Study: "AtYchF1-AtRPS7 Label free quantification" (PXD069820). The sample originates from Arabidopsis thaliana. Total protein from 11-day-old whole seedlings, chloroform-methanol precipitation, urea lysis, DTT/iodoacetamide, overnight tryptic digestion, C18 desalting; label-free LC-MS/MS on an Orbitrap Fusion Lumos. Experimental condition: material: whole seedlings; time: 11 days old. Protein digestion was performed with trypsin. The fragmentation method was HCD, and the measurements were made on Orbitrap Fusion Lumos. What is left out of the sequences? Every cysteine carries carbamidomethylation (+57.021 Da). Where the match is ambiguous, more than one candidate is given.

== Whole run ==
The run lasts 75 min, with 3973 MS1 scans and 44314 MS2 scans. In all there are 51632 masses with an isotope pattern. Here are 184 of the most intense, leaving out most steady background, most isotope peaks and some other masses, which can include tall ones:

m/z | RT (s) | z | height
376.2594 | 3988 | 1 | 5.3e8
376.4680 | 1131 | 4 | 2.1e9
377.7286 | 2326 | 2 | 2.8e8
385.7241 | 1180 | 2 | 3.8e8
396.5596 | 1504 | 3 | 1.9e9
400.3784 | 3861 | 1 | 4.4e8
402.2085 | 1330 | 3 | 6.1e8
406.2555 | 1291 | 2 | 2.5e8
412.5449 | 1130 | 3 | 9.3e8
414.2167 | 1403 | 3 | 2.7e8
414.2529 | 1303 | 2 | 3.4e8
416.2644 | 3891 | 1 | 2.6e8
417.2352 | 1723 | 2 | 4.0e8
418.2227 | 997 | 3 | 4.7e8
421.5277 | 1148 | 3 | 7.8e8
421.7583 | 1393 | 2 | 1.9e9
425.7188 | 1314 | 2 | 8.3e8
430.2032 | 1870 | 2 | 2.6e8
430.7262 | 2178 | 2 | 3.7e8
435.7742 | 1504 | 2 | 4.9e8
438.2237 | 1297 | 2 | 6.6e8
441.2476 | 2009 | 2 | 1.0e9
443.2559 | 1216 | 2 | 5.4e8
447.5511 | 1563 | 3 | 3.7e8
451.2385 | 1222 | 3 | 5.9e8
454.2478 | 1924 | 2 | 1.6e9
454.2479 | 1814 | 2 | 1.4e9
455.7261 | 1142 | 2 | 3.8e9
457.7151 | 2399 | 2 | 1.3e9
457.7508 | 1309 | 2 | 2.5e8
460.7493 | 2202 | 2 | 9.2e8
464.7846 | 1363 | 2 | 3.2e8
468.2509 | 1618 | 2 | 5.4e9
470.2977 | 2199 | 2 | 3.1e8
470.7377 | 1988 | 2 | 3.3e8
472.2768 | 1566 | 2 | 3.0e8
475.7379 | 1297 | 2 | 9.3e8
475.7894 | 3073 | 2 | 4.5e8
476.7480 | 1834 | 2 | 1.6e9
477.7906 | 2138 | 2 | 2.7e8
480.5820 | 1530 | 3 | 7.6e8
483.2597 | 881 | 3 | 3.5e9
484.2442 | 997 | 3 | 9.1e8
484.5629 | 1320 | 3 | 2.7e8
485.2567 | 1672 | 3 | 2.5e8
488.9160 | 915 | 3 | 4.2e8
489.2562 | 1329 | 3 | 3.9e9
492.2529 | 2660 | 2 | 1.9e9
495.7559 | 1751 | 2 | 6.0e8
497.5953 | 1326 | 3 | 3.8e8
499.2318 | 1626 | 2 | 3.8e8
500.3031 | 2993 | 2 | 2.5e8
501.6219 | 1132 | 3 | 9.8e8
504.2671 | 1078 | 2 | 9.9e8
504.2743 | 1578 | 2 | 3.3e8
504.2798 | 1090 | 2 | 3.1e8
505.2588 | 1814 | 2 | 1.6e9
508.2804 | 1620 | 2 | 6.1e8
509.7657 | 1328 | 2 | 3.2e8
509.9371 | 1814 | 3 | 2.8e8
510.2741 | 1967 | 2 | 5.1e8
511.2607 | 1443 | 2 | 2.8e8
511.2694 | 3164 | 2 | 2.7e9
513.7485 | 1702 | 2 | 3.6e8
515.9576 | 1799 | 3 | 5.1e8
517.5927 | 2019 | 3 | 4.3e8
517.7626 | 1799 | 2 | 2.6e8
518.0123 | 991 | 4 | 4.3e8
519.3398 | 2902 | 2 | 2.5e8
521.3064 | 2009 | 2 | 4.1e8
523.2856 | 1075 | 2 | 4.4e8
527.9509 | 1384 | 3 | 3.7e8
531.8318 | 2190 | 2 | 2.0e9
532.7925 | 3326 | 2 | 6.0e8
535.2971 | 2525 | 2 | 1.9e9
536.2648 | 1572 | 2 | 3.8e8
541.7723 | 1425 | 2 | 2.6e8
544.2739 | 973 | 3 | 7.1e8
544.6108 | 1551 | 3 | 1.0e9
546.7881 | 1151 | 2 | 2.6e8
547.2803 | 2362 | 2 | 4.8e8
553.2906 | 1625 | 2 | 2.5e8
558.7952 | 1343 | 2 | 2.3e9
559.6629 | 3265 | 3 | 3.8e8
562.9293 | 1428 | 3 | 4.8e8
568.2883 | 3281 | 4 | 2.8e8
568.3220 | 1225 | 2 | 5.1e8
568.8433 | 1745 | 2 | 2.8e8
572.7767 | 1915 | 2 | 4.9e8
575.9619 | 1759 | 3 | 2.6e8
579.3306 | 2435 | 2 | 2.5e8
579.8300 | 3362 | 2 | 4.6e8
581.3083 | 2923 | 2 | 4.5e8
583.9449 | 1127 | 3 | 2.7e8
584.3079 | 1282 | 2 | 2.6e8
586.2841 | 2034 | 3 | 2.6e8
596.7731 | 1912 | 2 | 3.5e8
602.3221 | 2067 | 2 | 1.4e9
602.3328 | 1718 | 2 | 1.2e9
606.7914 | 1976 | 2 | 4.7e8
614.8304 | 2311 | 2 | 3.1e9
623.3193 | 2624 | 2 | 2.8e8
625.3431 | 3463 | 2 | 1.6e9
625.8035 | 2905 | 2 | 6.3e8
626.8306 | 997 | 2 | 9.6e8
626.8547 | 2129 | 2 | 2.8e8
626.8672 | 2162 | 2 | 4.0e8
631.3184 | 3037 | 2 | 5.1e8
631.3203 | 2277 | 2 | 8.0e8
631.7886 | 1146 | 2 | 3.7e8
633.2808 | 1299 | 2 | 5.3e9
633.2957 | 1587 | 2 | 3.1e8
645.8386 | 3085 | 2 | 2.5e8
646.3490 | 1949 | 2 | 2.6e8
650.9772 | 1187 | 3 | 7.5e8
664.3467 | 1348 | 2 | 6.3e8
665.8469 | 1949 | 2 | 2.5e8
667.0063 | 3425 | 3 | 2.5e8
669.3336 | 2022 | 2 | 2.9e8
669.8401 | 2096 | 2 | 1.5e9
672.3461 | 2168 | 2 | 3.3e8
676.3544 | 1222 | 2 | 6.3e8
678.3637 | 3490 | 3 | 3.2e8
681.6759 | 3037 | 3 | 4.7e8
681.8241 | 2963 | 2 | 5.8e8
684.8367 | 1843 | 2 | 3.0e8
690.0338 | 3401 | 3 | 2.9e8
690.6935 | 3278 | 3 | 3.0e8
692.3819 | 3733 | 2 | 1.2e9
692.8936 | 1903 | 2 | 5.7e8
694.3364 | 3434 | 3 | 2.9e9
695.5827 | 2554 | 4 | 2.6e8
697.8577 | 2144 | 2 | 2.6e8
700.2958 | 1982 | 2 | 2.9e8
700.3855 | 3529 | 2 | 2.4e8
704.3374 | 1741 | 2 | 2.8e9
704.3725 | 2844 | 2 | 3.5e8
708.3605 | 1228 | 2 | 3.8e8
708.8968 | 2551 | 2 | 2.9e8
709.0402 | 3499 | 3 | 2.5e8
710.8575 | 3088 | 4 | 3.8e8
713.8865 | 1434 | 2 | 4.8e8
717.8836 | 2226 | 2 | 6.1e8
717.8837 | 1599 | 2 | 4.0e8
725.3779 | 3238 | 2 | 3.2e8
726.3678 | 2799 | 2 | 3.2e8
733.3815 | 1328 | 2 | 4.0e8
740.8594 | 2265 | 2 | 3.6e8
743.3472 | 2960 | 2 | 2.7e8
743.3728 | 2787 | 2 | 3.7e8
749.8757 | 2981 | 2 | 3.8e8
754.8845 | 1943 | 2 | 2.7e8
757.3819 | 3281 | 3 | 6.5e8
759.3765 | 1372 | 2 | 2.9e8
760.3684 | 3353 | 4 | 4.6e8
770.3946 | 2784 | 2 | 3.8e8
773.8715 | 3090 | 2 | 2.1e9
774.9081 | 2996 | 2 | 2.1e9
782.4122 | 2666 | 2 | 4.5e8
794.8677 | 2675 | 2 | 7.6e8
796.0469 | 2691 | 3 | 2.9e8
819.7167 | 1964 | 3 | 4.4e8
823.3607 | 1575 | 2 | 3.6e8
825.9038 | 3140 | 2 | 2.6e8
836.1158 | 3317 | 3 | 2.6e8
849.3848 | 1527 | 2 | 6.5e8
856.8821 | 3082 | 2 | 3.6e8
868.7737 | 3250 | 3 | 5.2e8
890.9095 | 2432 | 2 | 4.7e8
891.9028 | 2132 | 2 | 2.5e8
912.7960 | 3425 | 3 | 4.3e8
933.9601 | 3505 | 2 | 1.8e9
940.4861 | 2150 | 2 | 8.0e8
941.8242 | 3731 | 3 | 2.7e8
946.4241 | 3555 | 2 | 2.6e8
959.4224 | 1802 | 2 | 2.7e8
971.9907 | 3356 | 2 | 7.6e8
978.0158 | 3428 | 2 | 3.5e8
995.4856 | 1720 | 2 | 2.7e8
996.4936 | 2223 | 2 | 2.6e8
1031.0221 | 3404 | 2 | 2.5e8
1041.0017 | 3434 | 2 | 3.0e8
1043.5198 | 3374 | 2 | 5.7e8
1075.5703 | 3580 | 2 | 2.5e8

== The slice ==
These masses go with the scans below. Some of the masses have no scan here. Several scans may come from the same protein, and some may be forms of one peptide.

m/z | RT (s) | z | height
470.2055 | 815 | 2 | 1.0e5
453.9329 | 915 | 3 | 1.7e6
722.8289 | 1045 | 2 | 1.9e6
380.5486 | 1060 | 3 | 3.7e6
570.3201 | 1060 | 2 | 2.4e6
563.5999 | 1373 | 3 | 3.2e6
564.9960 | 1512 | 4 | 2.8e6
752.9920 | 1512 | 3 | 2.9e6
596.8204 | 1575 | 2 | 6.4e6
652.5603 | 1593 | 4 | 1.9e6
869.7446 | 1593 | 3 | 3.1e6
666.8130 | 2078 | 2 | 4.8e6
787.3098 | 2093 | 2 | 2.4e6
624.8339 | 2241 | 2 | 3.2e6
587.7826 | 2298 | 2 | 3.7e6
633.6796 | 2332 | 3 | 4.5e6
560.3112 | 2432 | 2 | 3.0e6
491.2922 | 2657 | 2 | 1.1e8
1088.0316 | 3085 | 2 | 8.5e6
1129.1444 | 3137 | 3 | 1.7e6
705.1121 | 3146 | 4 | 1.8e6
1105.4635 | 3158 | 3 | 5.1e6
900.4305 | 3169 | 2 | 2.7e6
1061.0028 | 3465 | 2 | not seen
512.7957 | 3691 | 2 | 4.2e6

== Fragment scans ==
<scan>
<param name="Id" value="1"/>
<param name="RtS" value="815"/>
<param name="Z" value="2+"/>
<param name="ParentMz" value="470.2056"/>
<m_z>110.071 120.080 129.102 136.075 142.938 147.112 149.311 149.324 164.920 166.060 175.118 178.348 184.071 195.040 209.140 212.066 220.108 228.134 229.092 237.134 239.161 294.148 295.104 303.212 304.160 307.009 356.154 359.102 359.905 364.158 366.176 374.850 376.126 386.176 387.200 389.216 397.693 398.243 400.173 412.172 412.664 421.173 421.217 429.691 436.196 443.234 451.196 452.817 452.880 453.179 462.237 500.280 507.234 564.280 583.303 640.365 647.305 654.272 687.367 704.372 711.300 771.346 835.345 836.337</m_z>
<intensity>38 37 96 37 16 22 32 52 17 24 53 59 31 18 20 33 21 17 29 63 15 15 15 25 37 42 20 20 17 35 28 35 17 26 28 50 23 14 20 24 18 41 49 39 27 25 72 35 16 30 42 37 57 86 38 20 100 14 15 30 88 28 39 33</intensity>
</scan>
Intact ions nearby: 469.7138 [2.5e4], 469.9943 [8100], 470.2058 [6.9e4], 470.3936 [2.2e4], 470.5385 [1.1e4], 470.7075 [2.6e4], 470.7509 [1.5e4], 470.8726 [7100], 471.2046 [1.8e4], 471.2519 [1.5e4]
Matches:
#1 NNM[Oxidation]LM[Oxidation]ER - almost certain
Source protein: Protein PLASTID TRANSCRIPTIONALLY ACTIVE 14 (PTAC14, Q84JF5)
Fragment ions:
- 175.118: y1
- 212.066: b2-17
- 229.092: b2
- 304.160: y2
- 359.102: b3-17
- 376.126: b3
- 387.200: y3-64
- 451.196: y3
- 500.280: y4-64
- 564.280: y4
Looks chimeric with: GAVGM[Oxidation]AGM[Oxidation]GR (2+), giving b3 228.134, y4 436.196, y5 507.234, y6 654.272

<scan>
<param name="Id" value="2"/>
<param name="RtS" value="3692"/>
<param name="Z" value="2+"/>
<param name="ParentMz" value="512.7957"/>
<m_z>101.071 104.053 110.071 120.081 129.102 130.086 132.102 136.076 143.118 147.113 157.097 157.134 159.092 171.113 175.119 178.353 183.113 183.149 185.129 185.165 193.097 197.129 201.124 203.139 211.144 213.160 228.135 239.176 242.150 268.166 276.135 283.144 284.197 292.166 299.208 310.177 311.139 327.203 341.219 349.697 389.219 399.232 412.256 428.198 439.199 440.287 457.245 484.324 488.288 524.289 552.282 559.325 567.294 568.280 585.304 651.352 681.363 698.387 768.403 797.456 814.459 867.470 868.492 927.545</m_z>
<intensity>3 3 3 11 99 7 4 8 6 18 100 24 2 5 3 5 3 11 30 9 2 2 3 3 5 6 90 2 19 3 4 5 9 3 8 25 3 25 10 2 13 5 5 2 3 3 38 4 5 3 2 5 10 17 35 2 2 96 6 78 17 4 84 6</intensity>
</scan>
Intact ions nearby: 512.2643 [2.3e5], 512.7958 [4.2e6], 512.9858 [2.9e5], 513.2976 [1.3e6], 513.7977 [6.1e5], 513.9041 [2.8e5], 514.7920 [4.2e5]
Matches:
#1 [Carbamyl]-LAVLQFYK - highly likely
Source protein: Ubiquitin-ribosomal protein eS31y fusion protein (RPS27AB, P59232) (or a close relative)
Fragment ions:
- 101.071: imm Q
- 120.081: imm F
- 129.102: a1
- 130.086: y1-17
- 136.076: imm Y
- 143.118: internal-AV-28
- 147.113: y1
- 157.097: b1
- 171.113: internal-AV
- 185.165: internal-VL-28
- 213.160: internal-VL
- 228.135: b2
- 242.150: internal-LQ
- 276.135: internal-QF
- 283.144: internal-FY-28
- 284.197: internal-AVL
- 292.166: y2-18
- 299.208: a3
- 310.177: y2
- 311.139: internal-FY
- 327.203: b3
- 341.219: internal-VLQ
- 349.697: y5^2
- 389.219: internal-LQF
- 399.232: y6^2
- 412.256: internal-AVLQ
- 439.199: internal-QFY
- 440.287: b4
- 457.245: y3
- 488.288: internal-VLQF
- 552.282: internal-LQFY
- 567.294: y4-18
- 568.280: y4-17
- 585.304: y4
- 681.363: y5-17
- 698.387: y5
- 797.456: y6
- 868.492: y7

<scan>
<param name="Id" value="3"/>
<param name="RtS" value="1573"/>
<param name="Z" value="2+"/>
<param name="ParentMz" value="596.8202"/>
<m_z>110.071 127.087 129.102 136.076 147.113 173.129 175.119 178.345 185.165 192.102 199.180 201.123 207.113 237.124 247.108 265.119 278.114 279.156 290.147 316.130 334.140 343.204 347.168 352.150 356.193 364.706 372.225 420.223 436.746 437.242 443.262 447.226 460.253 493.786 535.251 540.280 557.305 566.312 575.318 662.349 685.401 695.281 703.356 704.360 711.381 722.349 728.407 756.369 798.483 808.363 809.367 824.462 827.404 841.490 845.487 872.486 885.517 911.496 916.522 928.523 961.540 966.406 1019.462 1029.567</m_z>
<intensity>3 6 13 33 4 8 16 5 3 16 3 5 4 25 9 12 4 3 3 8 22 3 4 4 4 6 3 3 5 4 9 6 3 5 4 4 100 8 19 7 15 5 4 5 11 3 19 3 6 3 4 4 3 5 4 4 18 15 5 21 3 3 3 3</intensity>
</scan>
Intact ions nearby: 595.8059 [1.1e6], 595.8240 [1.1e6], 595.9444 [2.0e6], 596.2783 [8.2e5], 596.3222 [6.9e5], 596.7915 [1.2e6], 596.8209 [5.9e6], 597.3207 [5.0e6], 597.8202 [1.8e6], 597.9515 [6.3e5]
Matches: none found

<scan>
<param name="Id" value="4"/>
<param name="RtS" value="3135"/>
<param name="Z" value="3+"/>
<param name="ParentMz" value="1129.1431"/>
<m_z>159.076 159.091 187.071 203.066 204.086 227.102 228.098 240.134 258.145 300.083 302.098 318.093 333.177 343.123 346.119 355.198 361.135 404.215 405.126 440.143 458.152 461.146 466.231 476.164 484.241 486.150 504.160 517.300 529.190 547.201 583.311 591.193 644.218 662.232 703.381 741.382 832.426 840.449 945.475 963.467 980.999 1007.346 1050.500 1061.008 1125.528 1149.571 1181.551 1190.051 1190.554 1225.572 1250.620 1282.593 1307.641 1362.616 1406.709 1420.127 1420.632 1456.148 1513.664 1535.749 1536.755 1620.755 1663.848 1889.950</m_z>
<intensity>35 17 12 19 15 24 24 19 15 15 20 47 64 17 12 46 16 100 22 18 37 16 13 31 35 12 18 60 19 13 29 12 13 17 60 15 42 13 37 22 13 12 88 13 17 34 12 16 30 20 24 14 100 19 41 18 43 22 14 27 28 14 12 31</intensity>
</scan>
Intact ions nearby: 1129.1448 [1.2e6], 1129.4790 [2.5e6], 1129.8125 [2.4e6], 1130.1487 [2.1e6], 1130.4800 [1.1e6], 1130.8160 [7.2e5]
Matches:
#1 ASSDDADCNAEECAPEKEVGTVSMEWLAGEK - almost certain
Source protein: Protein MAINTENANCE OF PSII UNDER HIGH LIGHT 1 (MPH1, Q9FL44)
Fragment ions:
- 159.076: b2
- 159.091: imm W
- 187.071: internal-DA
- 203.066: internal-SD
- 227.102: internal-PE
- 228.098: b3-18
- 258.145: y2-18
- 300.083: internal-SDD-18
- 302.098: internal-DDA
- 318.093: internal-SDD
- 333.177: y3
- 343.123: b4-18
- 346.119: internal-CNA
- 355.198: internal-PEK
- 361.135: b4
- 404.215: y4
- 405.126: internal-SSDD
- 458.152: b5-18
- 461.146: internal-ADCN
- 476.164: b5
- 484.241: internal-PEKE
- 517.300: y5
- 529.190: b6-18
- 547.201: b6
- 583.311: internal-PEKEV
- 644.218: b7-18
- 662.232: b7
- 703.381: y6
- 832.426: y7
- 945.475: y17^2
- 963.467: y8
- 980.999: y18^2
- 1007.346: b10
- 1050.500: y9
- 1061.008: y19^2
- 1125.528: y20^2
- 1149.571: y10
- 1181.551: y21-17^2
- 1190.051: y21^2
- 1190.554: y21^2 M+1
- 1225.572: y22^2
- 1250.620: y11
- 1282.593: y23^2
- 1307.641: y12
- 1362.616: y24^2
- 1406.709: y13
- 1420.127: y25^2
- 1420.632: y25^2 M+1
- 1535.749: y14
- 1536.755: y14 M+1
- 1663.848: y15
- 1889.950: y17

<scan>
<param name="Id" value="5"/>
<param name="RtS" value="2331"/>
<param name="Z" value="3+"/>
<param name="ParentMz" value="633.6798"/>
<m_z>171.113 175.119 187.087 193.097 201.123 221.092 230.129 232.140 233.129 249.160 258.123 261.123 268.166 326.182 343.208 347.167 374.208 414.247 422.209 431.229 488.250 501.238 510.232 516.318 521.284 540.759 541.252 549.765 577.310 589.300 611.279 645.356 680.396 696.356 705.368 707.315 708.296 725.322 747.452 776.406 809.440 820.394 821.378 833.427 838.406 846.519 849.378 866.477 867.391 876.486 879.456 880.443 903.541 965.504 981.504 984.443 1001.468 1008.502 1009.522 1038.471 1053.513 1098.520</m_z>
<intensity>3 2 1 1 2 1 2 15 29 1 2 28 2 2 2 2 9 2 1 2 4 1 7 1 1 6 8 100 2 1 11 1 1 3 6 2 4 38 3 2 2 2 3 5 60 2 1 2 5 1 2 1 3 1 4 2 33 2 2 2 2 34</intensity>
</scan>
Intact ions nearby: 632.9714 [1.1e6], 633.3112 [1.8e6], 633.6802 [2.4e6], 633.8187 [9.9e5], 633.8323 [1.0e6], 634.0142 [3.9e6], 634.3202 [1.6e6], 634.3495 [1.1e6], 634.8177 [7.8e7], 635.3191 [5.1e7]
Matches:
#1 LNHGVLLVGYGAAGYAPAR - highly likely
Source protein: Cysteine protease RD19A (RD19A, P43296)
Fragment ions:
- 175.119: y1
- 326.182: y3-17
- 343.208: y3
- 414.247: y4
- 521.284: b5
- 577.310: y5
- 705.368: y7
- 747.452: b7
- 776.406: y8
- 833.427: y9
- 846.519: b8
- 903.541: b9
- 1053.513: y11

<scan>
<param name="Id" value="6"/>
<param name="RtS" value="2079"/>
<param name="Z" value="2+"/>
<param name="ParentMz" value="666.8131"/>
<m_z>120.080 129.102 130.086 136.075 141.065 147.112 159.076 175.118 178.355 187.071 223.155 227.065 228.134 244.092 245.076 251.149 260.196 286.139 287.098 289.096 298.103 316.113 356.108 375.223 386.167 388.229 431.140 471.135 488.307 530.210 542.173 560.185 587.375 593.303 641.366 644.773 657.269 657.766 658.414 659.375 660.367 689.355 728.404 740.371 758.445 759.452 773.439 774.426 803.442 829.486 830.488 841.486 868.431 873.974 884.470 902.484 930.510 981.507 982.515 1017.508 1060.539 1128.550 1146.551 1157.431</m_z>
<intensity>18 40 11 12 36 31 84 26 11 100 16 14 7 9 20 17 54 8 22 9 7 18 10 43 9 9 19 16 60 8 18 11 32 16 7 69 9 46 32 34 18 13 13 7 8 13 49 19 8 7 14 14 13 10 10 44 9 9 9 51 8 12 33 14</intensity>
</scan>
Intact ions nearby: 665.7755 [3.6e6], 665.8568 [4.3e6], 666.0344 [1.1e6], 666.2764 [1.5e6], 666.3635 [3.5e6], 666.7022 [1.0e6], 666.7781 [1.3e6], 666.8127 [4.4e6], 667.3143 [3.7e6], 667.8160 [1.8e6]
Matches:
#1 GEEDEDAVLDLK - almost certain
Source protein: Ran-binding protein 1 homolog a (RANBP1A, Q9LMK7) (or a close relative)
Fragment ions:
- 129.102: y1-18
- 130.086: y1-17
- 147.112: y1
- 159.076: a2
- 187.071: b2
- 227.065: internal-ED-18
- 245.076: internal-ED
- 260.196: y2
- 286.139: internal-DAV
- 298.103: b3-18
- 316.113: b3
- 375.223: y3
- 431.140: b4
- 488.307: y4
- 542.173: b5-18
- 560.185: b5
- 587.375: y5
- 658.414: y6
- 773.439: y7
- 884.470: y8-18
- 902.484: y8
- 1017.508: y9
- 1128.550: y10-18
- 1146.551: y10

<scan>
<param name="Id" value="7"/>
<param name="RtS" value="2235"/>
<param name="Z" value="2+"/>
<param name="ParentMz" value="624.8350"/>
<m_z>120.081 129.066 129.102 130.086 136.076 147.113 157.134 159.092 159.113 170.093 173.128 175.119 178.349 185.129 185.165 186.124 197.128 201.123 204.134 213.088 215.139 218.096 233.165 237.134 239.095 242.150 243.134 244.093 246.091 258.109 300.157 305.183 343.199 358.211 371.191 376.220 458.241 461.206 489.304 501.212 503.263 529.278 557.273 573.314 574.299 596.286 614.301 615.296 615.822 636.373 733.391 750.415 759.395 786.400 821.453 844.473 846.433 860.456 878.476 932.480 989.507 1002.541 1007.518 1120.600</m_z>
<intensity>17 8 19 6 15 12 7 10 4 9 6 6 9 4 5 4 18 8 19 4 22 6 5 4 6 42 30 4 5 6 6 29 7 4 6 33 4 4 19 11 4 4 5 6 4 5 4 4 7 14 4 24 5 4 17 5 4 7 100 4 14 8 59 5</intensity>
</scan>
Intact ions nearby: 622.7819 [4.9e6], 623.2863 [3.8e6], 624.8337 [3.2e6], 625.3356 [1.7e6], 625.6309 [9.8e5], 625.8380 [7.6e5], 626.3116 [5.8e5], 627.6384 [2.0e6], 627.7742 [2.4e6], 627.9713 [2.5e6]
Matches:
#1 GALEGANFLATGK - almost certain
Source protein: Cysteine protease RD19A (RD19A, P43296)
Fragment ions:
- 120.081: imm F
- 129.066: b2
- 129.102: y1-18
- 130.086: y1-17
- 147.113: y1
- 157.134: internal-AL-28
- 185.129: internal-AL
- 186.124: y2-18
- 204.134: y2
- 215.139: internal-LE-28
- 242.150: b3
- 243.134: internal-LE
- 258.109: internal-EGA
- 300.157: internal-LEG
- 305.183: y3
- 343.199: a4
- 358.211: y4-18
- 371.191: b4
- 376.220: y4
- 489.304: y5
- 636.373: y6
- 733.391: y7-17
- 750.415: y7
- 821.453: y8
- 860.456: y9-18
- 878.476: y9
- 989.507: y10-18
- 1007.518: y10
- 1120.600: y11

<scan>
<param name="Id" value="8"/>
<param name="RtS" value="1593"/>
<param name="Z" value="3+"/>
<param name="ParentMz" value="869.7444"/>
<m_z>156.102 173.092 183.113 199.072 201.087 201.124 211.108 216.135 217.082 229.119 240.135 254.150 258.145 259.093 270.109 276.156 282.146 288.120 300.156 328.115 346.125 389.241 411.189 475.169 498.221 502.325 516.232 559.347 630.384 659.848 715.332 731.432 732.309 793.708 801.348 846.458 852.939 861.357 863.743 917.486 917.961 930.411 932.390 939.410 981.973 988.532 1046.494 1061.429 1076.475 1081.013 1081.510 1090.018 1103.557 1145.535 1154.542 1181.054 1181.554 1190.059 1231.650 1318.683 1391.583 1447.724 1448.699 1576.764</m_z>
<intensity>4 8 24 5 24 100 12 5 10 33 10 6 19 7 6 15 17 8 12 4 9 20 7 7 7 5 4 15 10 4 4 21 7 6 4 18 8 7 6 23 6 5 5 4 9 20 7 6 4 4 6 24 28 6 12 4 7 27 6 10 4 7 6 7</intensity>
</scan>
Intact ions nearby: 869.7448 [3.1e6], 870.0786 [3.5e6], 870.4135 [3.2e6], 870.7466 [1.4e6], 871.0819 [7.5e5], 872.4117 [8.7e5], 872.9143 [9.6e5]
Matches:
#1 EVAESEEEKEESKDAADTAGLLEK - almost certain
Source protein: Ran-binding protein 1 homolog a (RANBP1A, Q9LMK7)
Fragment ions:
- 173.092: internal-TA
- 199.072: internal-ES-18
- 201.087: internal-AE
- 201.124: a2
- 211.108: b2-18
- 216.135: internal-SK
- 217.082: internal-ES
- 229.119: b2
- 258.145: y2-18
- 259.093: internal-EE
- 270.109: internal-AES-18
- 276.156: y2
- 282.146: b3-18
- 288.120: internal-AES
- 300.156: b3
- 328.115: internal-ESE-18
- 346.125: internal-ESE
- 389.241: y3
- 411.189: b4-18
- 475.169: internal-ESEE
- 498.221: b5-18
- 502.325: y4
- 516.232: b5
- 559.347: y5
- 630.384: y6
- 659.848: y13^2
- 731.432: y7
- 793.708: y22^3
- 801.348: b14-18^2
- 846.458: y8
- 852.939: y16^2
- 863.743: p-18^3
- 981.973: y18^2
- 988.532: y10
- 1046.494: y19^2
- 1081.013: y20-18^2
- 1081.510: y20-17^2
- 1090.018: y20^2
- 1103.557: y11
- 1145.535: y21-18^2
- 1154.542: y21^2
- 1181.054: y22-18^2
- 1181.554: y22-17^2
- 1190.059: y22^2
- 1231.650: y12
- 1318.683: y13
- 1447.724: y14
- 1576.764: y15

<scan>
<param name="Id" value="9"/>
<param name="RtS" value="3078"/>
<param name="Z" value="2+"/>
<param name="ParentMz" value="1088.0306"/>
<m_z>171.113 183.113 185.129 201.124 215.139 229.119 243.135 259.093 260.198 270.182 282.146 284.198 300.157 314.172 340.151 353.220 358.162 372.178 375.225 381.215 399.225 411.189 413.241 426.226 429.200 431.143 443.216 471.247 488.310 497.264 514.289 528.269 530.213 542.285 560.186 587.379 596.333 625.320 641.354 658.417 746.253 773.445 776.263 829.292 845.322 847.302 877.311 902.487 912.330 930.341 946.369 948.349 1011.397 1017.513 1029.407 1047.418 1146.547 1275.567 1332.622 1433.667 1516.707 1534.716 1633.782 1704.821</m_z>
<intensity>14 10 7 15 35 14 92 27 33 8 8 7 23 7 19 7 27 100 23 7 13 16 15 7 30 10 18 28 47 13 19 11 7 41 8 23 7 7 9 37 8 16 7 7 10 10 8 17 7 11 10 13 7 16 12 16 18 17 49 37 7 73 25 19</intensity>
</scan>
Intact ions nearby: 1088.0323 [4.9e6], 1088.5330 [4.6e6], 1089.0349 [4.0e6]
Against scan 6, this peptide measures about 842.43 Da heavier. The peaks in common include that scan's y3, y4, y5, y6, y7, y8, y9 and y10.
Matches:
#1 LEEVAVTTGEEDEDAVLDLK - almost certain
Source protein: Ran-binding protein 1 homolog a (RANBP1A, Q9LMK7) (or a close relative)
Fragment ions:
- 171.113: internal-VA
- 183.113: internal-VT-18
- 201.124: internal-VT
- 215.139: a2
- 229.119: internal-EV
- 243.135: b2
- 259.093: internal-EE
- 260.198: y2
- 270.182: internal-VAV
- 282.146: internal-EVA-18
- 284.198: internal-AVL
- 300.157: internal-EVA
- 340.151: internal-EEV-18
- 358.162: internal-EEV
- 372.178: b3
- 375.225: y3
- 399.225: internal-EVAV
- 429.200: internal-EEVA
- 431.143: internal-GEED
- 471.247: b4
- 488.310: y4
- 514.289: a5
- 542.285: b5
- 587.379: y5
- 641.354: b6
- 658.417: y6
- 773.445: y7
- 902.487: y8
- 1017.513: y9
- 1146.547: y10
- 1332.622: y12
- 1433.667: y13
- 1516.707: y14-18
- 1534.716: y14
- 1633.782: y15
- 1704.821: y16

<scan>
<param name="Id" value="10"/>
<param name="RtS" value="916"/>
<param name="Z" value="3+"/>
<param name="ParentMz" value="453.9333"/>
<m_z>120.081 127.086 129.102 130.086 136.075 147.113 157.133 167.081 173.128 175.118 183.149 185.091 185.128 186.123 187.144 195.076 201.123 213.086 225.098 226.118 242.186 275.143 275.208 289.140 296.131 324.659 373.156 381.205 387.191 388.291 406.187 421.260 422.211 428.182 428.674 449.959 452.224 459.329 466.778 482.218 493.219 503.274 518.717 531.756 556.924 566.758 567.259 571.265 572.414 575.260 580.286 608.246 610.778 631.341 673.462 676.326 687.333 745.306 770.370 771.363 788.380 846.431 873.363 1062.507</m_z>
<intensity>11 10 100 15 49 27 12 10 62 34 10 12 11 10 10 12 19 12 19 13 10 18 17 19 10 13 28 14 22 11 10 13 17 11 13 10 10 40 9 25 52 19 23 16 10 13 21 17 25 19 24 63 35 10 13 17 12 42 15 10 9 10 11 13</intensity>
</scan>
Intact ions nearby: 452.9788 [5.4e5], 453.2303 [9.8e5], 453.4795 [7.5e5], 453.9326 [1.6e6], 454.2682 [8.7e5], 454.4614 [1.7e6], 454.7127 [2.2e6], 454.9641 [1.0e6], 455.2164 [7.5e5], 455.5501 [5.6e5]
Matches:
#1 DKVTNETIALKK - almost certain
Source protein: Cyclin-dependent kinase A-1 (CDKA-1, P24100)
Fragment ions:
- 129.102: y1-18
- 130.086: y1-17
- 147.113: y1
- 226.118: b2-18
- 275.208: y2
- 388.291: y3
- 459.329: y4
- 572.414: y5
- 673.462: y6
- 687.333: b6
- 770.370: b7-18
- 788.380: b7

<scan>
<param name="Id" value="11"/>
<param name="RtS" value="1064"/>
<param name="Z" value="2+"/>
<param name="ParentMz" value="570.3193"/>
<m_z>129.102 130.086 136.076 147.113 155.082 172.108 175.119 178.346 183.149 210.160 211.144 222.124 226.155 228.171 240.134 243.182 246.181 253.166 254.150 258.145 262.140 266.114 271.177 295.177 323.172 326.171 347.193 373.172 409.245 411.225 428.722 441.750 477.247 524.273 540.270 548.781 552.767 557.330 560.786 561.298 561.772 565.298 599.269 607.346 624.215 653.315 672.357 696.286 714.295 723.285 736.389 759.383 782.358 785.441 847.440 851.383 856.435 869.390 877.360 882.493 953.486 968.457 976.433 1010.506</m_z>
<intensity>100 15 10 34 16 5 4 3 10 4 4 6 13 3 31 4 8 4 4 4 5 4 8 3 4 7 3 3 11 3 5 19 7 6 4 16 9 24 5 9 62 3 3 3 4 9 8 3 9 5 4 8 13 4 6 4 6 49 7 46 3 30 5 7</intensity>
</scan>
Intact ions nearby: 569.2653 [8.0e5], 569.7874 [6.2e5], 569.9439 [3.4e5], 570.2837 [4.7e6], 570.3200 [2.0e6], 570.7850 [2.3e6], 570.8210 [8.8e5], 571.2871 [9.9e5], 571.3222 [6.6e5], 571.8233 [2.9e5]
Matches:
#1 EKPLDPIAEK - almost certain
Source protein: Eukaryotic translation initiation factor 3 subunit J (AT9943_LOCUS4741, A0A7G2E0E5)
Fragment ions:
- 129.102: y1-18
- 130.086: y1-17
- 147.113: y1
- 240.134: b2-18
- 258.145: b2
- 326.171: internal-PLD
- 347.193: y3
- 411.225: internal-PIAE
- 441.750: y8^2
- 557.330: y5
- 565.298: b5-18
- 607.346: internal-PLDPIA
- 672.357: y6
- 785.441: y7
- 882.493: y8

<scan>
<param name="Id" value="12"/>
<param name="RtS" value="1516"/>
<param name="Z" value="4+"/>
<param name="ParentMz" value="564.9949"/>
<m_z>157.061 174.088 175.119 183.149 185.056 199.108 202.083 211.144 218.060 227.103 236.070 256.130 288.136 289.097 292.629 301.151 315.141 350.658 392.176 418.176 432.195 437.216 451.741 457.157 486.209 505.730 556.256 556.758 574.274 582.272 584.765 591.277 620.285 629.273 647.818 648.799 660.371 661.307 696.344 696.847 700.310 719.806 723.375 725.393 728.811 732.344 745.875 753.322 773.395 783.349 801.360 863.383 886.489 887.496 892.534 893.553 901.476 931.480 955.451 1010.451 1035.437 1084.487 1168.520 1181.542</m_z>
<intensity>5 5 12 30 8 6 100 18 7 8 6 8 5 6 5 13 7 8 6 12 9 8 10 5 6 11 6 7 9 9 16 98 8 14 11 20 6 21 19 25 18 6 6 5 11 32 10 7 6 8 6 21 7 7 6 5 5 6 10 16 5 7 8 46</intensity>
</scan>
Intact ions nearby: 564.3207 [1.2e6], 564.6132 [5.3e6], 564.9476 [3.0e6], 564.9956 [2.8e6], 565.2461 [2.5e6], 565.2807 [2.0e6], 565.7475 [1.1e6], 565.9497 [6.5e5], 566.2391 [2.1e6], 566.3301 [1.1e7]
Matches:
#1 KECPNATCGAGTFMASHFDR - almost certain
Source protein: Ubiquitin-ribosomal protein eS31y fusion protein (RPS27AB, P59232) (or a close relative)
Fragment ions:
- 175.119: y1
- 289.097: internal-CGA
- 315.141: b5^2
- 350.658: b6^2
- 392.176: b7-18^2
- 418.176: b3
- 432.195: y7^2
- 437.216: y3
- 486.209: y13^3
- 505.730: y8^2
- 556.256: y9^2
- 556.758: y9^2 M+1
- 574.274: y4
- 584.765: y10^2
- 620.285: y11^2
- 629.273: b5
- 648.799: y12^2
- 661.307: y5
- 700.310: b6
- 719.806: y13-18^2
- 728.811: y13^2
- 732.344: y6
- 783.349: b7-18
- 801.360: b7
- 863.383: y7
- 1010.451: y8
- 1168.520: y10

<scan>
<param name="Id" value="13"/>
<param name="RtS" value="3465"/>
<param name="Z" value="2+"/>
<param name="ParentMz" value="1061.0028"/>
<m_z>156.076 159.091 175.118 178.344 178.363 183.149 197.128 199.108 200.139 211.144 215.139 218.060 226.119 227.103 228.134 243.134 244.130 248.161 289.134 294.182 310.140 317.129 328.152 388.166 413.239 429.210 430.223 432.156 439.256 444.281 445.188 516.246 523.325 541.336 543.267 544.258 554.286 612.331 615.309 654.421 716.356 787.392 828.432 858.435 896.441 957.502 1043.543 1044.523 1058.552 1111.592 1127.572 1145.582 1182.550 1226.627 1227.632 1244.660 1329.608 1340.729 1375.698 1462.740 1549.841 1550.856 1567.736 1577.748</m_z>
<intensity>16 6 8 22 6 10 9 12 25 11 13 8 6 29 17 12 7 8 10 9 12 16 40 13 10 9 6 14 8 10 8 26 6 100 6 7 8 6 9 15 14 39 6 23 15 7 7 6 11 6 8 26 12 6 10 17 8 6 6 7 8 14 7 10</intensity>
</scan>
Matches:
#1 NICGVDSMVSTVAATVSTTAH - almost certain
Source protein: Cysteine protease RD19A (RD19A, P43296)
Fragment ions:
- 156.076: y1
- 200.139: a2
- 226.119: internal-AAT-18
- 228.134: b2
- 244.130: internal-AAT
- 317.129: internal-CGV
- 388.166: b3
- 429.210: y4
- 432.156: internal-CGVD
- 445.188: b4
- 516.246: y5
- 544.258: b5
- 615.309: y6
- 716.356: y7
- 787.392: y8
- 858.435: y9
- 957.502: y10
- 1058.552: y11
- 1127.572: y12-18
- 1145.582: y12
- 1226.627: y13-18
- 1244.660: y13
- 1375.698: y14
- 1462.740: y15
- 1577.748: y16

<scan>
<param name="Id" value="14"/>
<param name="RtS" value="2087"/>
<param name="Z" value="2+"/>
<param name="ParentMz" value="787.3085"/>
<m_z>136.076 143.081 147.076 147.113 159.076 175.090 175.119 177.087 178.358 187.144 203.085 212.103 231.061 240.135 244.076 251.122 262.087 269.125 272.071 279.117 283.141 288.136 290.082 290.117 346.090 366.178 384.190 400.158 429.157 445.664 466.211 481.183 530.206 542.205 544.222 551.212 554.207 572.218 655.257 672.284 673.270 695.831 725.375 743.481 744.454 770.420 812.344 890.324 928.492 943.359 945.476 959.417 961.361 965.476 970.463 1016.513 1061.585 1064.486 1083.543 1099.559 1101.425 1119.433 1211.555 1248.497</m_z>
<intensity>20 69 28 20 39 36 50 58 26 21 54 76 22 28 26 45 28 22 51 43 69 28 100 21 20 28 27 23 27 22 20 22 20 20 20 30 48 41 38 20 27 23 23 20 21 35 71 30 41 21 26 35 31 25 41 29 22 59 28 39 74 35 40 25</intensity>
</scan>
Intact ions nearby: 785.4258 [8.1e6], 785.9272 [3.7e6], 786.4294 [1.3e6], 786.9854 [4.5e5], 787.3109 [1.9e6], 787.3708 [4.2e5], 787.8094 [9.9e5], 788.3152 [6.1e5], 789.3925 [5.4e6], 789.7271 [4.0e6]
Matches:
#1 ECPNATCGAGTFMAS - almost certain
Source protein: Ubiquitin-ribosomal protein eS31y fusion protein (RPS27AB, P59232) (or a close relative)
Fragment ions:
- 159.076: y2-18
- 177.087: y2
- 262.087: a2
- 272.071: b2-18
- 283.141: internal-PNA
- 290.082: b2
- 290.117: y3-18
- 384.190: internal-PNAT
- 544.222: a5
- 554.207: b5-18
- 572.218: b5
- 655.257: b6-18
- 673.270: b6
- 890.324: b8
- 943.359: b9-18
- 961.361: b9
- 1101.425: b11-18
- 1119.433: b11
- 1248.497: b12-18

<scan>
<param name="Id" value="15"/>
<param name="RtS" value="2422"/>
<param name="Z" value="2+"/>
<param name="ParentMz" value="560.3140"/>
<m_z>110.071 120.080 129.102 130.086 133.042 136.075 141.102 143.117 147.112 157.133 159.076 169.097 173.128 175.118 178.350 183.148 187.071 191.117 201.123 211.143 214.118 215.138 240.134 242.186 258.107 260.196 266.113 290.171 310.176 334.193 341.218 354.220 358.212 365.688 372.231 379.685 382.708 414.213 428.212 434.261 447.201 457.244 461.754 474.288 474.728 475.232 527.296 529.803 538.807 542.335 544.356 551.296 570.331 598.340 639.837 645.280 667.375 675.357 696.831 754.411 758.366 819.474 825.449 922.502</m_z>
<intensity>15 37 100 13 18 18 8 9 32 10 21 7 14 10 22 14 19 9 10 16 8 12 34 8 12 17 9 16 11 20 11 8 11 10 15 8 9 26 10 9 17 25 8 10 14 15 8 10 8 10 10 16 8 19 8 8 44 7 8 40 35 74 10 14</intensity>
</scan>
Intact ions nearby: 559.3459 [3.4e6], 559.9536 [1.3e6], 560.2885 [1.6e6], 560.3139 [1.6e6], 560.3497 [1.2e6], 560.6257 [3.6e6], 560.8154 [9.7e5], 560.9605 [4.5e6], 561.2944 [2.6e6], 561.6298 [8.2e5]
Matches:
#1 [Carbamyl]-EKPYWIIK - about even
#2 EK[Carbamyl]PYWIIK - less likely
The site of the modification is ambiguous.
Source protein: Cysteine protease RD19A (RD19A, P43296) (or a close relative)
Fragment ions (first sequence):
- 129.102: y1-18
- 130.086: y1-17
- 136.075: imm Y
- 147.112: y1
- 242.186: y2-18
- 260.196: y2
- 474.288: y7^2
- 542.335: y4-17
- 819.474: y6

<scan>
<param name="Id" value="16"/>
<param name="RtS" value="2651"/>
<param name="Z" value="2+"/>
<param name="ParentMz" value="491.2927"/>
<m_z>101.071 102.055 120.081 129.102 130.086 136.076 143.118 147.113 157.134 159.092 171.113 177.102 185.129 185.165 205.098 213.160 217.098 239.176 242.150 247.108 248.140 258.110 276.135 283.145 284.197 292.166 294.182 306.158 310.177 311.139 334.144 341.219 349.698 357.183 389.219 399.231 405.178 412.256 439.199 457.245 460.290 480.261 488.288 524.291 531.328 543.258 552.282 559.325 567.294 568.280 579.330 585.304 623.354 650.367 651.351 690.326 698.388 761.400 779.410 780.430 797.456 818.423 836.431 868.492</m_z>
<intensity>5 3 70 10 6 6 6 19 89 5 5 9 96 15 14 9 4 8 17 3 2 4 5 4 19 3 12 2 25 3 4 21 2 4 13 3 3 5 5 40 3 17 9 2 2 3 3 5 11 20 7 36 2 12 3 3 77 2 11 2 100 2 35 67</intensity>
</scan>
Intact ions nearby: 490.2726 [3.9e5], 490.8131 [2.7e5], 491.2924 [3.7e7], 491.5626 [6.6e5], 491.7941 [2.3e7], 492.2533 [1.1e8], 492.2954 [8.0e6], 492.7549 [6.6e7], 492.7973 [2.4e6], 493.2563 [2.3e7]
Compared with scan 2, the neutral mass is about 43.01 Da lighter. Shared peaks include scan 2's y2, y3, y4, y5, y5^2, y6, y6^2 and y7. Moved by the same mass: scan 2's b2 to 185.129, b3 to 284.197.
Matches:
#1 LAVLQFYK - almost certain
Source protein: Ubiquitin-ribosomal protein eS31y fusion protein (RPS27AB, P59232) (or a close relative)
Fragment ions:
- 101.071: imm Q
- 120.081: imm F
- 129.102: y1-18
- 130.086: y1-17
- 136.076: imm Y
- 143.118: internal-AV-28
- 147.113: y1
- 157.134: a2
- 171.113: internal-AV
- 185.129: b2
- 185.165: internal-VL-28
- 213.160: internal-VL
- 242.150: internal-LQ
- 248.140: internal-QF-28
- 276.135: internal-QF
- 283.145: internal-FY-28
- 284.197: b3
- 292.166: y2-18
- 310.177: y2
- 311.139: internal-FY
- 341.219: internal-VLQ
- 349.698: y5^2
- 389.219: internal-LQF
- 399.231: y6^2
- 412.256: internal-AVLQ
- 439.199: internal-QFY
- 457.245: y3
- 488.288: internal-VLQF
- 552.282: internal-LQFY
- 567.294: y4-18
- 568.280: y4-17
- 585.304: y4
- 698.388: y5
- 780.430: y6-17
- 797.456: y6
- 868.492: y7
Looks chimeric with: FGEAVWFK (2+), giving b2 205.098, y2 294.182, b4 405.178, y3 480.261, y4 579.330, y5 650.367, b6 690.326, y6 779.410, y7 836.431

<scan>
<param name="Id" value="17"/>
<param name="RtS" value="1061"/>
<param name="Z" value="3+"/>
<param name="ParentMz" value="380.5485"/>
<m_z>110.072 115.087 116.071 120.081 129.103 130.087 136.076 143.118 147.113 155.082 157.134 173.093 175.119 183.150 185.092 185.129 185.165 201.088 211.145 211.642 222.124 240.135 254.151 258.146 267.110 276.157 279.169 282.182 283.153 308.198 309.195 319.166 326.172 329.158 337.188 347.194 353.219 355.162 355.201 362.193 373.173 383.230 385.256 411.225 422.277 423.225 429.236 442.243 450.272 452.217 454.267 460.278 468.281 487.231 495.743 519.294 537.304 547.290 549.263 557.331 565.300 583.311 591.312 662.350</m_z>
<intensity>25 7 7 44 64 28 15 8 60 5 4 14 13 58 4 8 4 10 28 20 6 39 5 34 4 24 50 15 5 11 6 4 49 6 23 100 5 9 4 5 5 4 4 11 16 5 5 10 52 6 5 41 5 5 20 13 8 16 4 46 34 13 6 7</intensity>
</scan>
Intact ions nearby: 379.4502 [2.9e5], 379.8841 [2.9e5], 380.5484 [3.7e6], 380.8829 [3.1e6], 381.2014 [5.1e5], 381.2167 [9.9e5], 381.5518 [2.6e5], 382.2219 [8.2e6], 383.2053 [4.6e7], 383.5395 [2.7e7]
The same neutral mass as scan 11, in a different charge state and at about the same time. Recurring here: that scan's b2, y1, y3 and y5.
Matches:
#1 EKPLDPIAEK - almost certain
Source protein: Eukaryotic translation initiation factor 3 subunit J (AT9943_LOCUS4741, A0A7G2E0E5)
Fragment ions:
- 129.103: y1-18
- 130.087: y1-17
- 147.113: y1
- 157.134: internal-IA-28
- 173.093: internal-AE-28
- 183.150: internal-PL-28
- 185.129: internal-IA
- 201.088: internal-AE
- 211.145: internal-PL
- 240.135: b2-18
- 258.146: b2
- 276.157: y2
- 279.169: y5^2
- 282.182: internal-PIA
- 283.153: b5-18^2
- 326.172: internal-PLD
- 337.188: b3-18
- 347.194: y3
- 355.201: b3
- 411.225: internal-PIAE
- 423.225: internal-PLDP
- 450.272: b4-18
- 454.267: internal-KPLD
- 460.278: y4
- 468.281: b4
- 557.331: y5
- 565.300: b5-18
- 583.311: b5
- 662.350: b6-18

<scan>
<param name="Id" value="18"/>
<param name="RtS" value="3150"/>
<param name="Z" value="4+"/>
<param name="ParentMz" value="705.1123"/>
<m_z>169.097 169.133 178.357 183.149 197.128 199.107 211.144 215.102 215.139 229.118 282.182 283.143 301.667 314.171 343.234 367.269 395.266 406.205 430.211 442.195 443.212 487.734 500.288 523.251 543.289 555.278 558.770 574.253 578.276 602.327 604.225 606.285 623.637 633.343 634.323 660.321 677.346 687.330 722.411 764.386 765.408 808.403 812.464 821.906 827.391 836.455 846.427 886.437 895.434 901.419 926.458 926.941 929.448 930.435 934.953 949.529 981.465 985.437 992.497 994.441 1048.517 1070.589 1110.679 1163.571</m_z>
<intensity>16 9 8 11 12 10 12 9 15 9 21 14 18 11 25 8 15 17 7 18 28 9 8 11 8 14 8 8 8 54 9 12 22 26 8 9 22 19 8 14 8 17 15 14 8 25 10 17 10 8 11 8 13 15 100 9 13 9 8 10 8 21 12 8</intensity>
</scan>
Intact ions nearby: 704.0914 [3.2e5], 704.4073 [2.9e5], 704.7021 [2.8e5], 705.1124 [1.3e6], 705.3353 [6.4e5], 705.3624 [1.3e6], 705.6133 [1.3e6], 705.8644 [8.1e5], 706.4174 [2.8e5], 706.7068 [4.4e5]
Matches:
#1 APILPTENLPEDFDWRDHGAVTPVK - almost certain
Source protein: Cysteine protease RD19A (RD19A, P43296)
Fragment ions:
- 169.097: b2
- 282.182: b3
- 343.234: y3
- 367.269: a4
- 395.266: b4
- 442.195: internal-PTEN
- 555.278: internal-PTENL
- 604.225: internal-PEDFD
- 623.637: y16^3
- 633.343: y11^2
- 722.411: b7
- 764.386: y13^2
- 808.403: y21^3
- 821.906: y14^2
- 836.455: b8
- 934.953: y16^2
- 949.529: b9
- 1048.517: y18^2
- 1163.571: y20^2

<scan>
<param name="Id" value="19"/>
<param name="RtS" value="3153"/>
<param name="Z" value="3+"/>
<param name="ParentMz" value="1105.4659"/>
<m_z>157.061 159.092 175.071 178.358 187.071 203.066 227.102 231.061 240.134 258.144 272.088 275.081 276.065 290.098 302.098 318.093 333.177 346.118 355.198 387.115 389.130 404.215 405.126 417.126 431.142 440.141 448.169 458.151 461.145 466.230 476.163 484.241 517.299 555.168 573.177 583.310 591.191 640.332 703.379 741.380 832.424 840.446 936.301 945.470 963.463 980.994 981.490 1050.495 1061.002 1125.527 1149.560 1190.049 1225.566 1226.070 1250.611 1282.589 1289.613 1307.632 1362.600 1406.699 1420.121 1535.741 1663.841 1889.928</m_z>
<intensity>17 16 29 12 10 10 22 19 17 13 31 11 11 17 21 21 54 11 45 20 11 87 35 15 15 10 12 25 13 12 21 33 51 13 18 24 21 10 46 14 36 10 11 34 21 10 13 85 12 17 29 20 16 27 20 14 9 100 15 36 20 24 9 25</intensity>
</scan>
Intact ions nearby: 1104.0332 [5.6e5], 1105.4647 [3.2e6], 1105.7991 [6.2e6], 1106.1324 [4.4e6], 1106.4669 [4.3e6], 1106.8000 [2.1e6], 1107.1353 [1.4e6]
Relative to scan 4, the neutral mass is about 71.03 Da lighter. The peaks in common include that scan's y18^2, y19^2, y20^2, y21^2, y22^2, y23^2, y24^2 and y25^2. Shifted by that mass: scan 4's b4 to 290.098 (b3 here), b5 to 405.126 (b4 here), b6 to 476.163 (b5 here), b7 to 591.191 (b6 here), b10 to 936.301 (b9 here).
Matches:
#1 SSDDADCNAEECAPEKEVGTVSMEWLAGEK - almost certain
Source protein: Protein MAINTENANCE OF PSII UNDER HIGH LIGHT 1 (MPH1, Q9FL44)
Fragment ions:
- 157.061: b2-18
- 159.092: imm W
- 175.071: b2
- 187.071: internal-DA
- 203.066: internal-SD
- 227.102: internal-PE
- 231.061: internal-DD
- 258.144: y2-18
- 272.088: b3-18
- 275.081: internal-CN
- 276.065: internal-DC
- 290.098: b3
- 302.098: internal-DDA
- 318.093: internal-SDD
- 333.177: y3
- 346.118: internal-CNA
- 355.198: internal-PEK
- 387.115: b4-18
- 389.130: internal-SDDA
- 404.215: y4
- 405.126: b4
- 417.126: internal-DDAD
- 448.169: a5
- 458.151: b5-18
- 461.145: internal-ADCN
- 476.163: b5
- 484.241: internal-PEKE
- 517.299: y5
- 573.177: b6-18
- 583.310: internal-PEKEV
- 591.191: b6
- 640.332: internal-PEKEVG
- 703.379: y6
- 832.424: y7
- 936.301: b9
- 945.470: y17^2
- 963.463: y8
- 980.994: y18^2
- 981.490: y18^2 M+1
- 1050.495: y9
- 1061.002: y19^2
- 1125.527: y20^2
- 1149.560: y10
- 1190.049: y21^2
- 1225.566: y22^2
- 1226.070: y22^2 M+1
- 1250.611: y11
- 1282.589: y23^2
- 1289.613: y12-18
- 1307.632: y12
- 1362.600: y24^2
- 1406.699: y13
- 1420.121: y25^2
- 1535.741: y14
- 1663.841: y15
- 1889.928: y17

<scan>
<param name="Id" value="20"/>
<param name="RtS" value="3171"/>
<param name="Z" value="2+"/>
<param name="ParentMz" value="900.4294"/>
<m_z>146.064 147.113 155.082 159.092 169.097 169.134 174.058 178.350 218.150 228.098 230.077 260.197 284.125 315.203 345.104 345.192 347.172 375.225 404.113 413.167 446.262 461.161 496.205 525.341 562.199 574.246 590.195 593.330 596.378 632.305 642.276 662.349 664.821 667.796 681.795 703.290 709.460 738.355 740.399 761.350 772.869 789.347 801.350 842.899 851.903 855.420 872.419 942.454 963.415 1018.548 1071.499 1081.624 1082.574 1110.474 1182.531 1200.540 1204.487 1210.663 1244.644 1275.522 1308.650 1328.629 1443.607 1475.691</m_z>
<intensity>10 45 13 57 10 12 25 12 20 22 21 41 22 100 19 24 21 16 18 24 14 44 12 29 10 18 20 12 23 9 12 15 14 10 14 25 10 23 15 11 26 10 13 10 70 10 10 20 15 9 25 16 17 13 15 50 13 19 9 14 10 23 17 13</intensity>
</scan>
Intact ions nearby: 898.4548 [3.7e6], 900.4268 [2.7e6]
Matches:
#1 [Acetyl]-MDDWEDEKIAPLPAK - almost certain
Source protein: Eukaryotic translation initiation factor 3 subunit J (AT9943_LOCUS4741, A0A7G2E0E5)
Fragment ions:
- 146.064: a1
- 147.113: y1
- 159.092: imm W
- 174.058: b1
- 218.150: y2
- 315.203: y3
- 404.113: b3
- 525.341: y5
- 562.199: a4
- 590.195: b4
- 596.378: y6
- 709.460: y7
- 1081.624: y10
- 1204.487: b9
- 1210.663: y11
- 1275.522: b10

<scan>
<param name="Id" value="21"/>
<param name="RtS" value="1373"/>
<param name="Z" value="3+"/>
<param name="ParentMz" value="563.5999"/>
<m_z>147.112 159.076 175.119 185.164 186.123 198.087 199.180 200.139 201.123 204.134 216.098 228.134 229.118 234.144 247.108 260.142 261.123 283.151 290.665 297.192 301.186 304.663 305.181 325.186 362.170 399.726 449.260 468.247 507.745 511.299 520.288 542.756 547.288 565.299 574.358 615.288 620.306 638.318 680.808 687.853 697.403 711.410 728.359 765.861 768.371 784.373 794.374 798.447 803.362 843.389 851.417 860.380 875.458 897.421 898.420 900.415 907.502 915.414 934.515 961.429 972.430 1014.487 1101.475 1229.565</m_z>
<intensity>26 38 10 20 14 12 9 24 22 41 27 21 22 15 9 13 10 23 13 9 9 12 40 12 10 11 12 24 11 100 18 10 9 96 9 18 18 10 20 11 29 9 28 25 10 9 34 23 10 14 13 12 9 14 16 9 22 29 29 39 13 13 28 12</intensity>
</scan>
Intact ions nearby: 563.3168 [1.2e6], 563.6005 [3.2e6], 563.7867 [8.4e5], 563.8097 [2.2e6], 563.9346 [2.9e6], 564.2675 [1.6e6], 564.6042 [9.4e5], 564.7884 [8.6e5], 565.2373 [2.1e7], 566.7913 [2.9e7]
Matches:
#1 TGGLMKEEDYPYTGK - almost certain
Source protein: Cysteine protease RD19A (RD19A, P43296)
Fragment ions:
- 147.112: y1
- 159.076: b2
- 186.123: y2-18
- 198.087: b3-18
- 204.134: y2
- 216.098: b3
- 228.134: internal-GGL
- 260.142: internal-MK
- 261.123: internal-YP
- 283.151: y5^2
- 305.181: y3
- 362.170: internal-PYT
- 468.247: y4
- 547.288: y5-18
- 565.299: y5
- 615.288: y10^2
- 680.808: y11^2
- 728.359: y6
- 765.861: y13^2
- 794.374: y14^2
- 843.389: y7
- 961.429: b9
- 972.430: y8
- 1101.475: y9
- 1229.565: y10

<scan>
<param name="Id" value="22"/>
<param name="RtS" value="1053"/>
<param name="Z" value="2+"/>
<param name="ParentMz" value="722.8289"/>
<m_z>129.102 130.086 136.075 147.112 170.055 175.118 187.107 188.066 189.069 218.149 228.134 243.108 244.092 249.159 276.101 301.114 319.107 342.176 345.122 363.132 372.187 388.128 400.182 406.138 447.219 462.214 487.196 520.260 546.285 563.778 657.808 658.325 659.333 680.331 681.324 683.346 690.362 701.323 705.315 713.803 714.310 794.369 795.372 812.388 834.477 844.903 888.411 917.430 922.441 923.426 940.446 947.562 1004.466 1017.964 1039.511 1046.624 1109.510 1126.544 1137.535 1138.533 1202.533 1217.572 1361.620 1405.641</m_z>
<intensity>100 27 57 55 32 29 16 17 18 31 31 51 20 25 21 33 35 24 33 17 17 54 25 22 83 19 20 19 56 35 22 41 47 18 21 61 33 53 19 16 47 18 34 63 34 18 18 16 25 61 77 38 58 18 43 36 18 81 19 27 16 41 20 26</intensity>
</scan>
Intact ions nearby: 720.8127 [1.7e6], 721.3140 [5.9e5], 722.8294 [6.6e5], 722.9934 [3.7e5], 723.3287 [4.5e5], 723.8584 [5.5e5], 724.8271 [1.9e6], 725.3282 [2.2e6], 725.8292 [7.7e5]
Matches:
#1 [Carbamyl]-SGMSVQEHVGNEK - highly likely
Source protein: Ran-binding protein 1 homolog a (RANBP1A, Q9LMK7)
Fragment ions:
- 129.102: y1-18
- 130.086: y1-17
- 147.112: y1
- 170.055: b2-18
- 187.107: internal-SV
- 188.066: b2
- 189.069: internal-GM
- 228.134: internal-VQ
- 244.092: internal-NE
- 276.101: internal-GMS
- 301.114: internal-GNE
- 319.107: b3
- 342.176: y6^2
- 372.187: y3-18
- 388.128: b4-18
- 400.182: internal-VGNE
- 406.138: b4
- 447.219: y4
- 462.214: y8-17^2
- 487.196: b5-18
- 520.260: y9^2
- 546.285: y5
- 563.778: y10^2
- 657.808: y12^2
- 683.346: y6
- 714.310: p-17^2
- 812.388: y7
- 922.441: y8-18
- 923.426: y8-17
- 940.446: y8
- 1039.511: y9
- 1109.510: y10-17
- 1126.544: y10

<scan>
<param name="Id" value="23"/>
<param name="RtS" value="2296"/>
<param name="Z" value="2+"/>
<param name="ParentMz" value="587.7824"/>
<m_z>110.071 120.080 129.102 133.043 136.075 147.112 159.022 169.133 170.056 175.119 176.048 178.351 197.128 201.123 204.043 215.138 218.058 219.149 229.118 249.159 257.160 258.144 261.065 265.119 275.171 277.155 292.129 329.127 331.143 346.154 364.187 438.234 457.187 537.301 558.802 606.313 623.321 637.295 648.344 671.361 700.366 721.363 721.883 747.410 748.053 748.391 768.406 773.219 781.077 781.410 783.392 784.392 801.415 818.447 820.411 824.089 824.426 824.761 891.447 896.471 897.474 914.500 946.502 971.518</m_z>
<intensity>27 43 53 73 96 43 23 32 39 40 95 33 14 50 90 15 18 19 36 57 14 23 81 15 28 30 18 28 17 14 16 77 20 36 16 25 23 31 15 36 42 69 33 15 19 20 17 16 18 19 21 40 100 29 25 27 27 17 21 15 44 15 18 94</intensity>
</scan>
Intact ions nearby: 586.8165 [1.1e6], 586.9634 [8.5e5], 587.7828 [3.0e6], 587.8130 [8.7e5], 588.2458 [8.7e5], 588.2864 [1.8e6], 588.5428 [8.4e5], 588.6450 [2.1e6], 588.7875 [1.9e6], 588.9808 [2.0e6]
Matches:
#1 [Carbamyl]-CGLTYVYQK - highly likely
Source protein: Ubiquitin-ribosomal protein eS31y fusion protein (RPS27AB, P59232) (or a close relative)
Fragment ions:
- 129.102: y1-18
- 133.043: imm C(cam)
- 136.075: imm Y
- 147.112: y1
- 176.048: a1
- 197.128: internal-LT-18
- 204.043: b1
- 215.138: internal-LT
- 257.160: y2-18
- 258.144: y2-17
- 261.065: b2
- 265.119: internal-TY
- 275.171: y2
- 292.129: internal-YQ
- 346.154: a3
- 364.187: internal-TYV
- 438.234: y3
- 457.187: b4-18
- 537.301: y4
- 700.366: y5
- 784.392: y6-17
- 801.415: y6
- 897.474: y7-17
- 914.500: y7
- 971.518: y8

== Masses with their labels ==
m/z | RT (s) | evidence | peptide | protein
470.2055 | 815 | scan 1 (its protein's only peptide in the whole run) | NNM[Oxidation]LM[Oxidation]ER | PTAC14 (rests on one peptide)
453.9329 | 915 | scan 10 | DKVTNETIALKK | CDKA-1
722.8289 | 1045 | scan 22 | [Carbamyl]-SGMSVQEHVGNEK | RANBP1A
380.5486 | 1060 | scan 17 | EKPLDPIAEK | Eukaryotic translation initiation factor 3 subunit J (A0A7G2E0E5)
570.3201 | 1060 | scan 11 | EKPLDPIAEK | Eukaryotic translation initiation factor 3 subunit J (A0A7G2E0E5)
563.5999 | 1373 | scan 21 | TGGLMKEEDYPYTGK | RD19A
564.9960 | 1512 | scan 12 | KECPNATCGAGTFMASHFDR | RPS27AB (or a close relative)
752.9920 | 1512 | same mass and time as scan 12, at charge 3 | KECPNATCGAGTFMASHFDR | RPS27AB (or a close relative)
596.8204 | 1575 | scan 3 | unassigned | -
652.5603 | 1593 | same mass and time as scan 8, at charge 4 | EVAESEEEKEESKDAADTAGLLEK | RANBP1A
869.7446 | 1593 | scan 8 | EVAESEEEKEESKDAADTAGLLEK | RANBP1A
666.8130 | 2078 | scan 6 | GEEDEDAVLDLK | RANBP1A (or a close relative)
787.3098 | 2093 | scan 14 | ECPNATCGAGTFMAS | RPS27AB (or a close relative)
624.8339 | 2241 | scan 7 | GALEGANFLATGK | RD19A
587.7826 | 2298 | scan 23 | [Carbamyl]-CGLTYVYQK | RPS27AB (or a close relative)
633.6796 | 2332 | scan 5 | LNHGVLLVGYGAAGYAPAR | RD19A
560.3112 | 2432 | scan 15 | [Carbamyl]-EKPYWIIK (site uncertain) | RD19A (or a close relative)
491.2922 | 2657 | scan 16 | LAVLQFYK | RPS27AB (or a close relative)
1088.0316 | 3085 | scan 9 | LEEVAVTTGEEDEDAVLDLK | RANBP1A (or a close relative)
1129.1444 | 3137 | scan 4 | ASSDDADCNAEECAPEKEVGTVSMEWLAGEK | MPH1
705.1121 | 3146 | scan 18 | APILPTENLPEDFDWRDHGAVTPVK | RD19A
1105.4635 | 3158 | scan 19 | SSDDADCNAEECAPEKEVGTVSMEWLAGEK | MPH1
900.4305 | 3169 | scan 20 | [Acetyl]-MDDWEDEKIAPLPAK | Eukaryotic translation initiation factor 3 subunit J (A0A7G2E0E5)
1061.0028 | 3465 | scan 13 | NICGVDSMVSTVAATVSTTAH | RD19A
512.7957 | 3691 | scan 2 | [Carbamyl]-LAVLQFYK | RPS27AB (or a close relative)

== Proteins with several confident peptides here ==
- Scans 2, 12, 14, 16 and 23: 4 peptides of Ubiquitin-ribosomal protein eS31y fusion protein (RPS27AB, P59232). These scans cover residues 100-107, 119-138 and 144-152 of its 157 residues. Each could also come from a close relative.
- Scans 4 and 19: 2 peptides of Protein MAINTENANCE OF PSII UNDER HIGH LIGHT 1 (MPH1, Q9FL44). These scans cover residues 39-69 of its 235 residues.
- Scans 5, 7, 13, 15, 18 and 21: 6 peptides of Cysteine protease RD19A (RD19A, P43296). These scans cover residues 127-151, 166-178, 221-235, 300-318, 321-328 and 348-368 of its 368 residues. 1 of the peptides could also come from a close relative.
- Scans 6, 8, 9 and 22: 4 peptides of Ran-binding protein 1 homolog a (RANBP1A, Q9LMK7). These scans cover residues 34-53, 105-117 and 155-178 of its 228 residues. 2 of the peptides could also come from a close relative.
- Scans 11, 17 and 20: 2 peptides of Eukaryotic translation initiation factor 3 subunit J (AT9943_LOCUS4741, A0A7G2E0E5). These scans cover residues 1-15 and 81-90 of its 242 residues.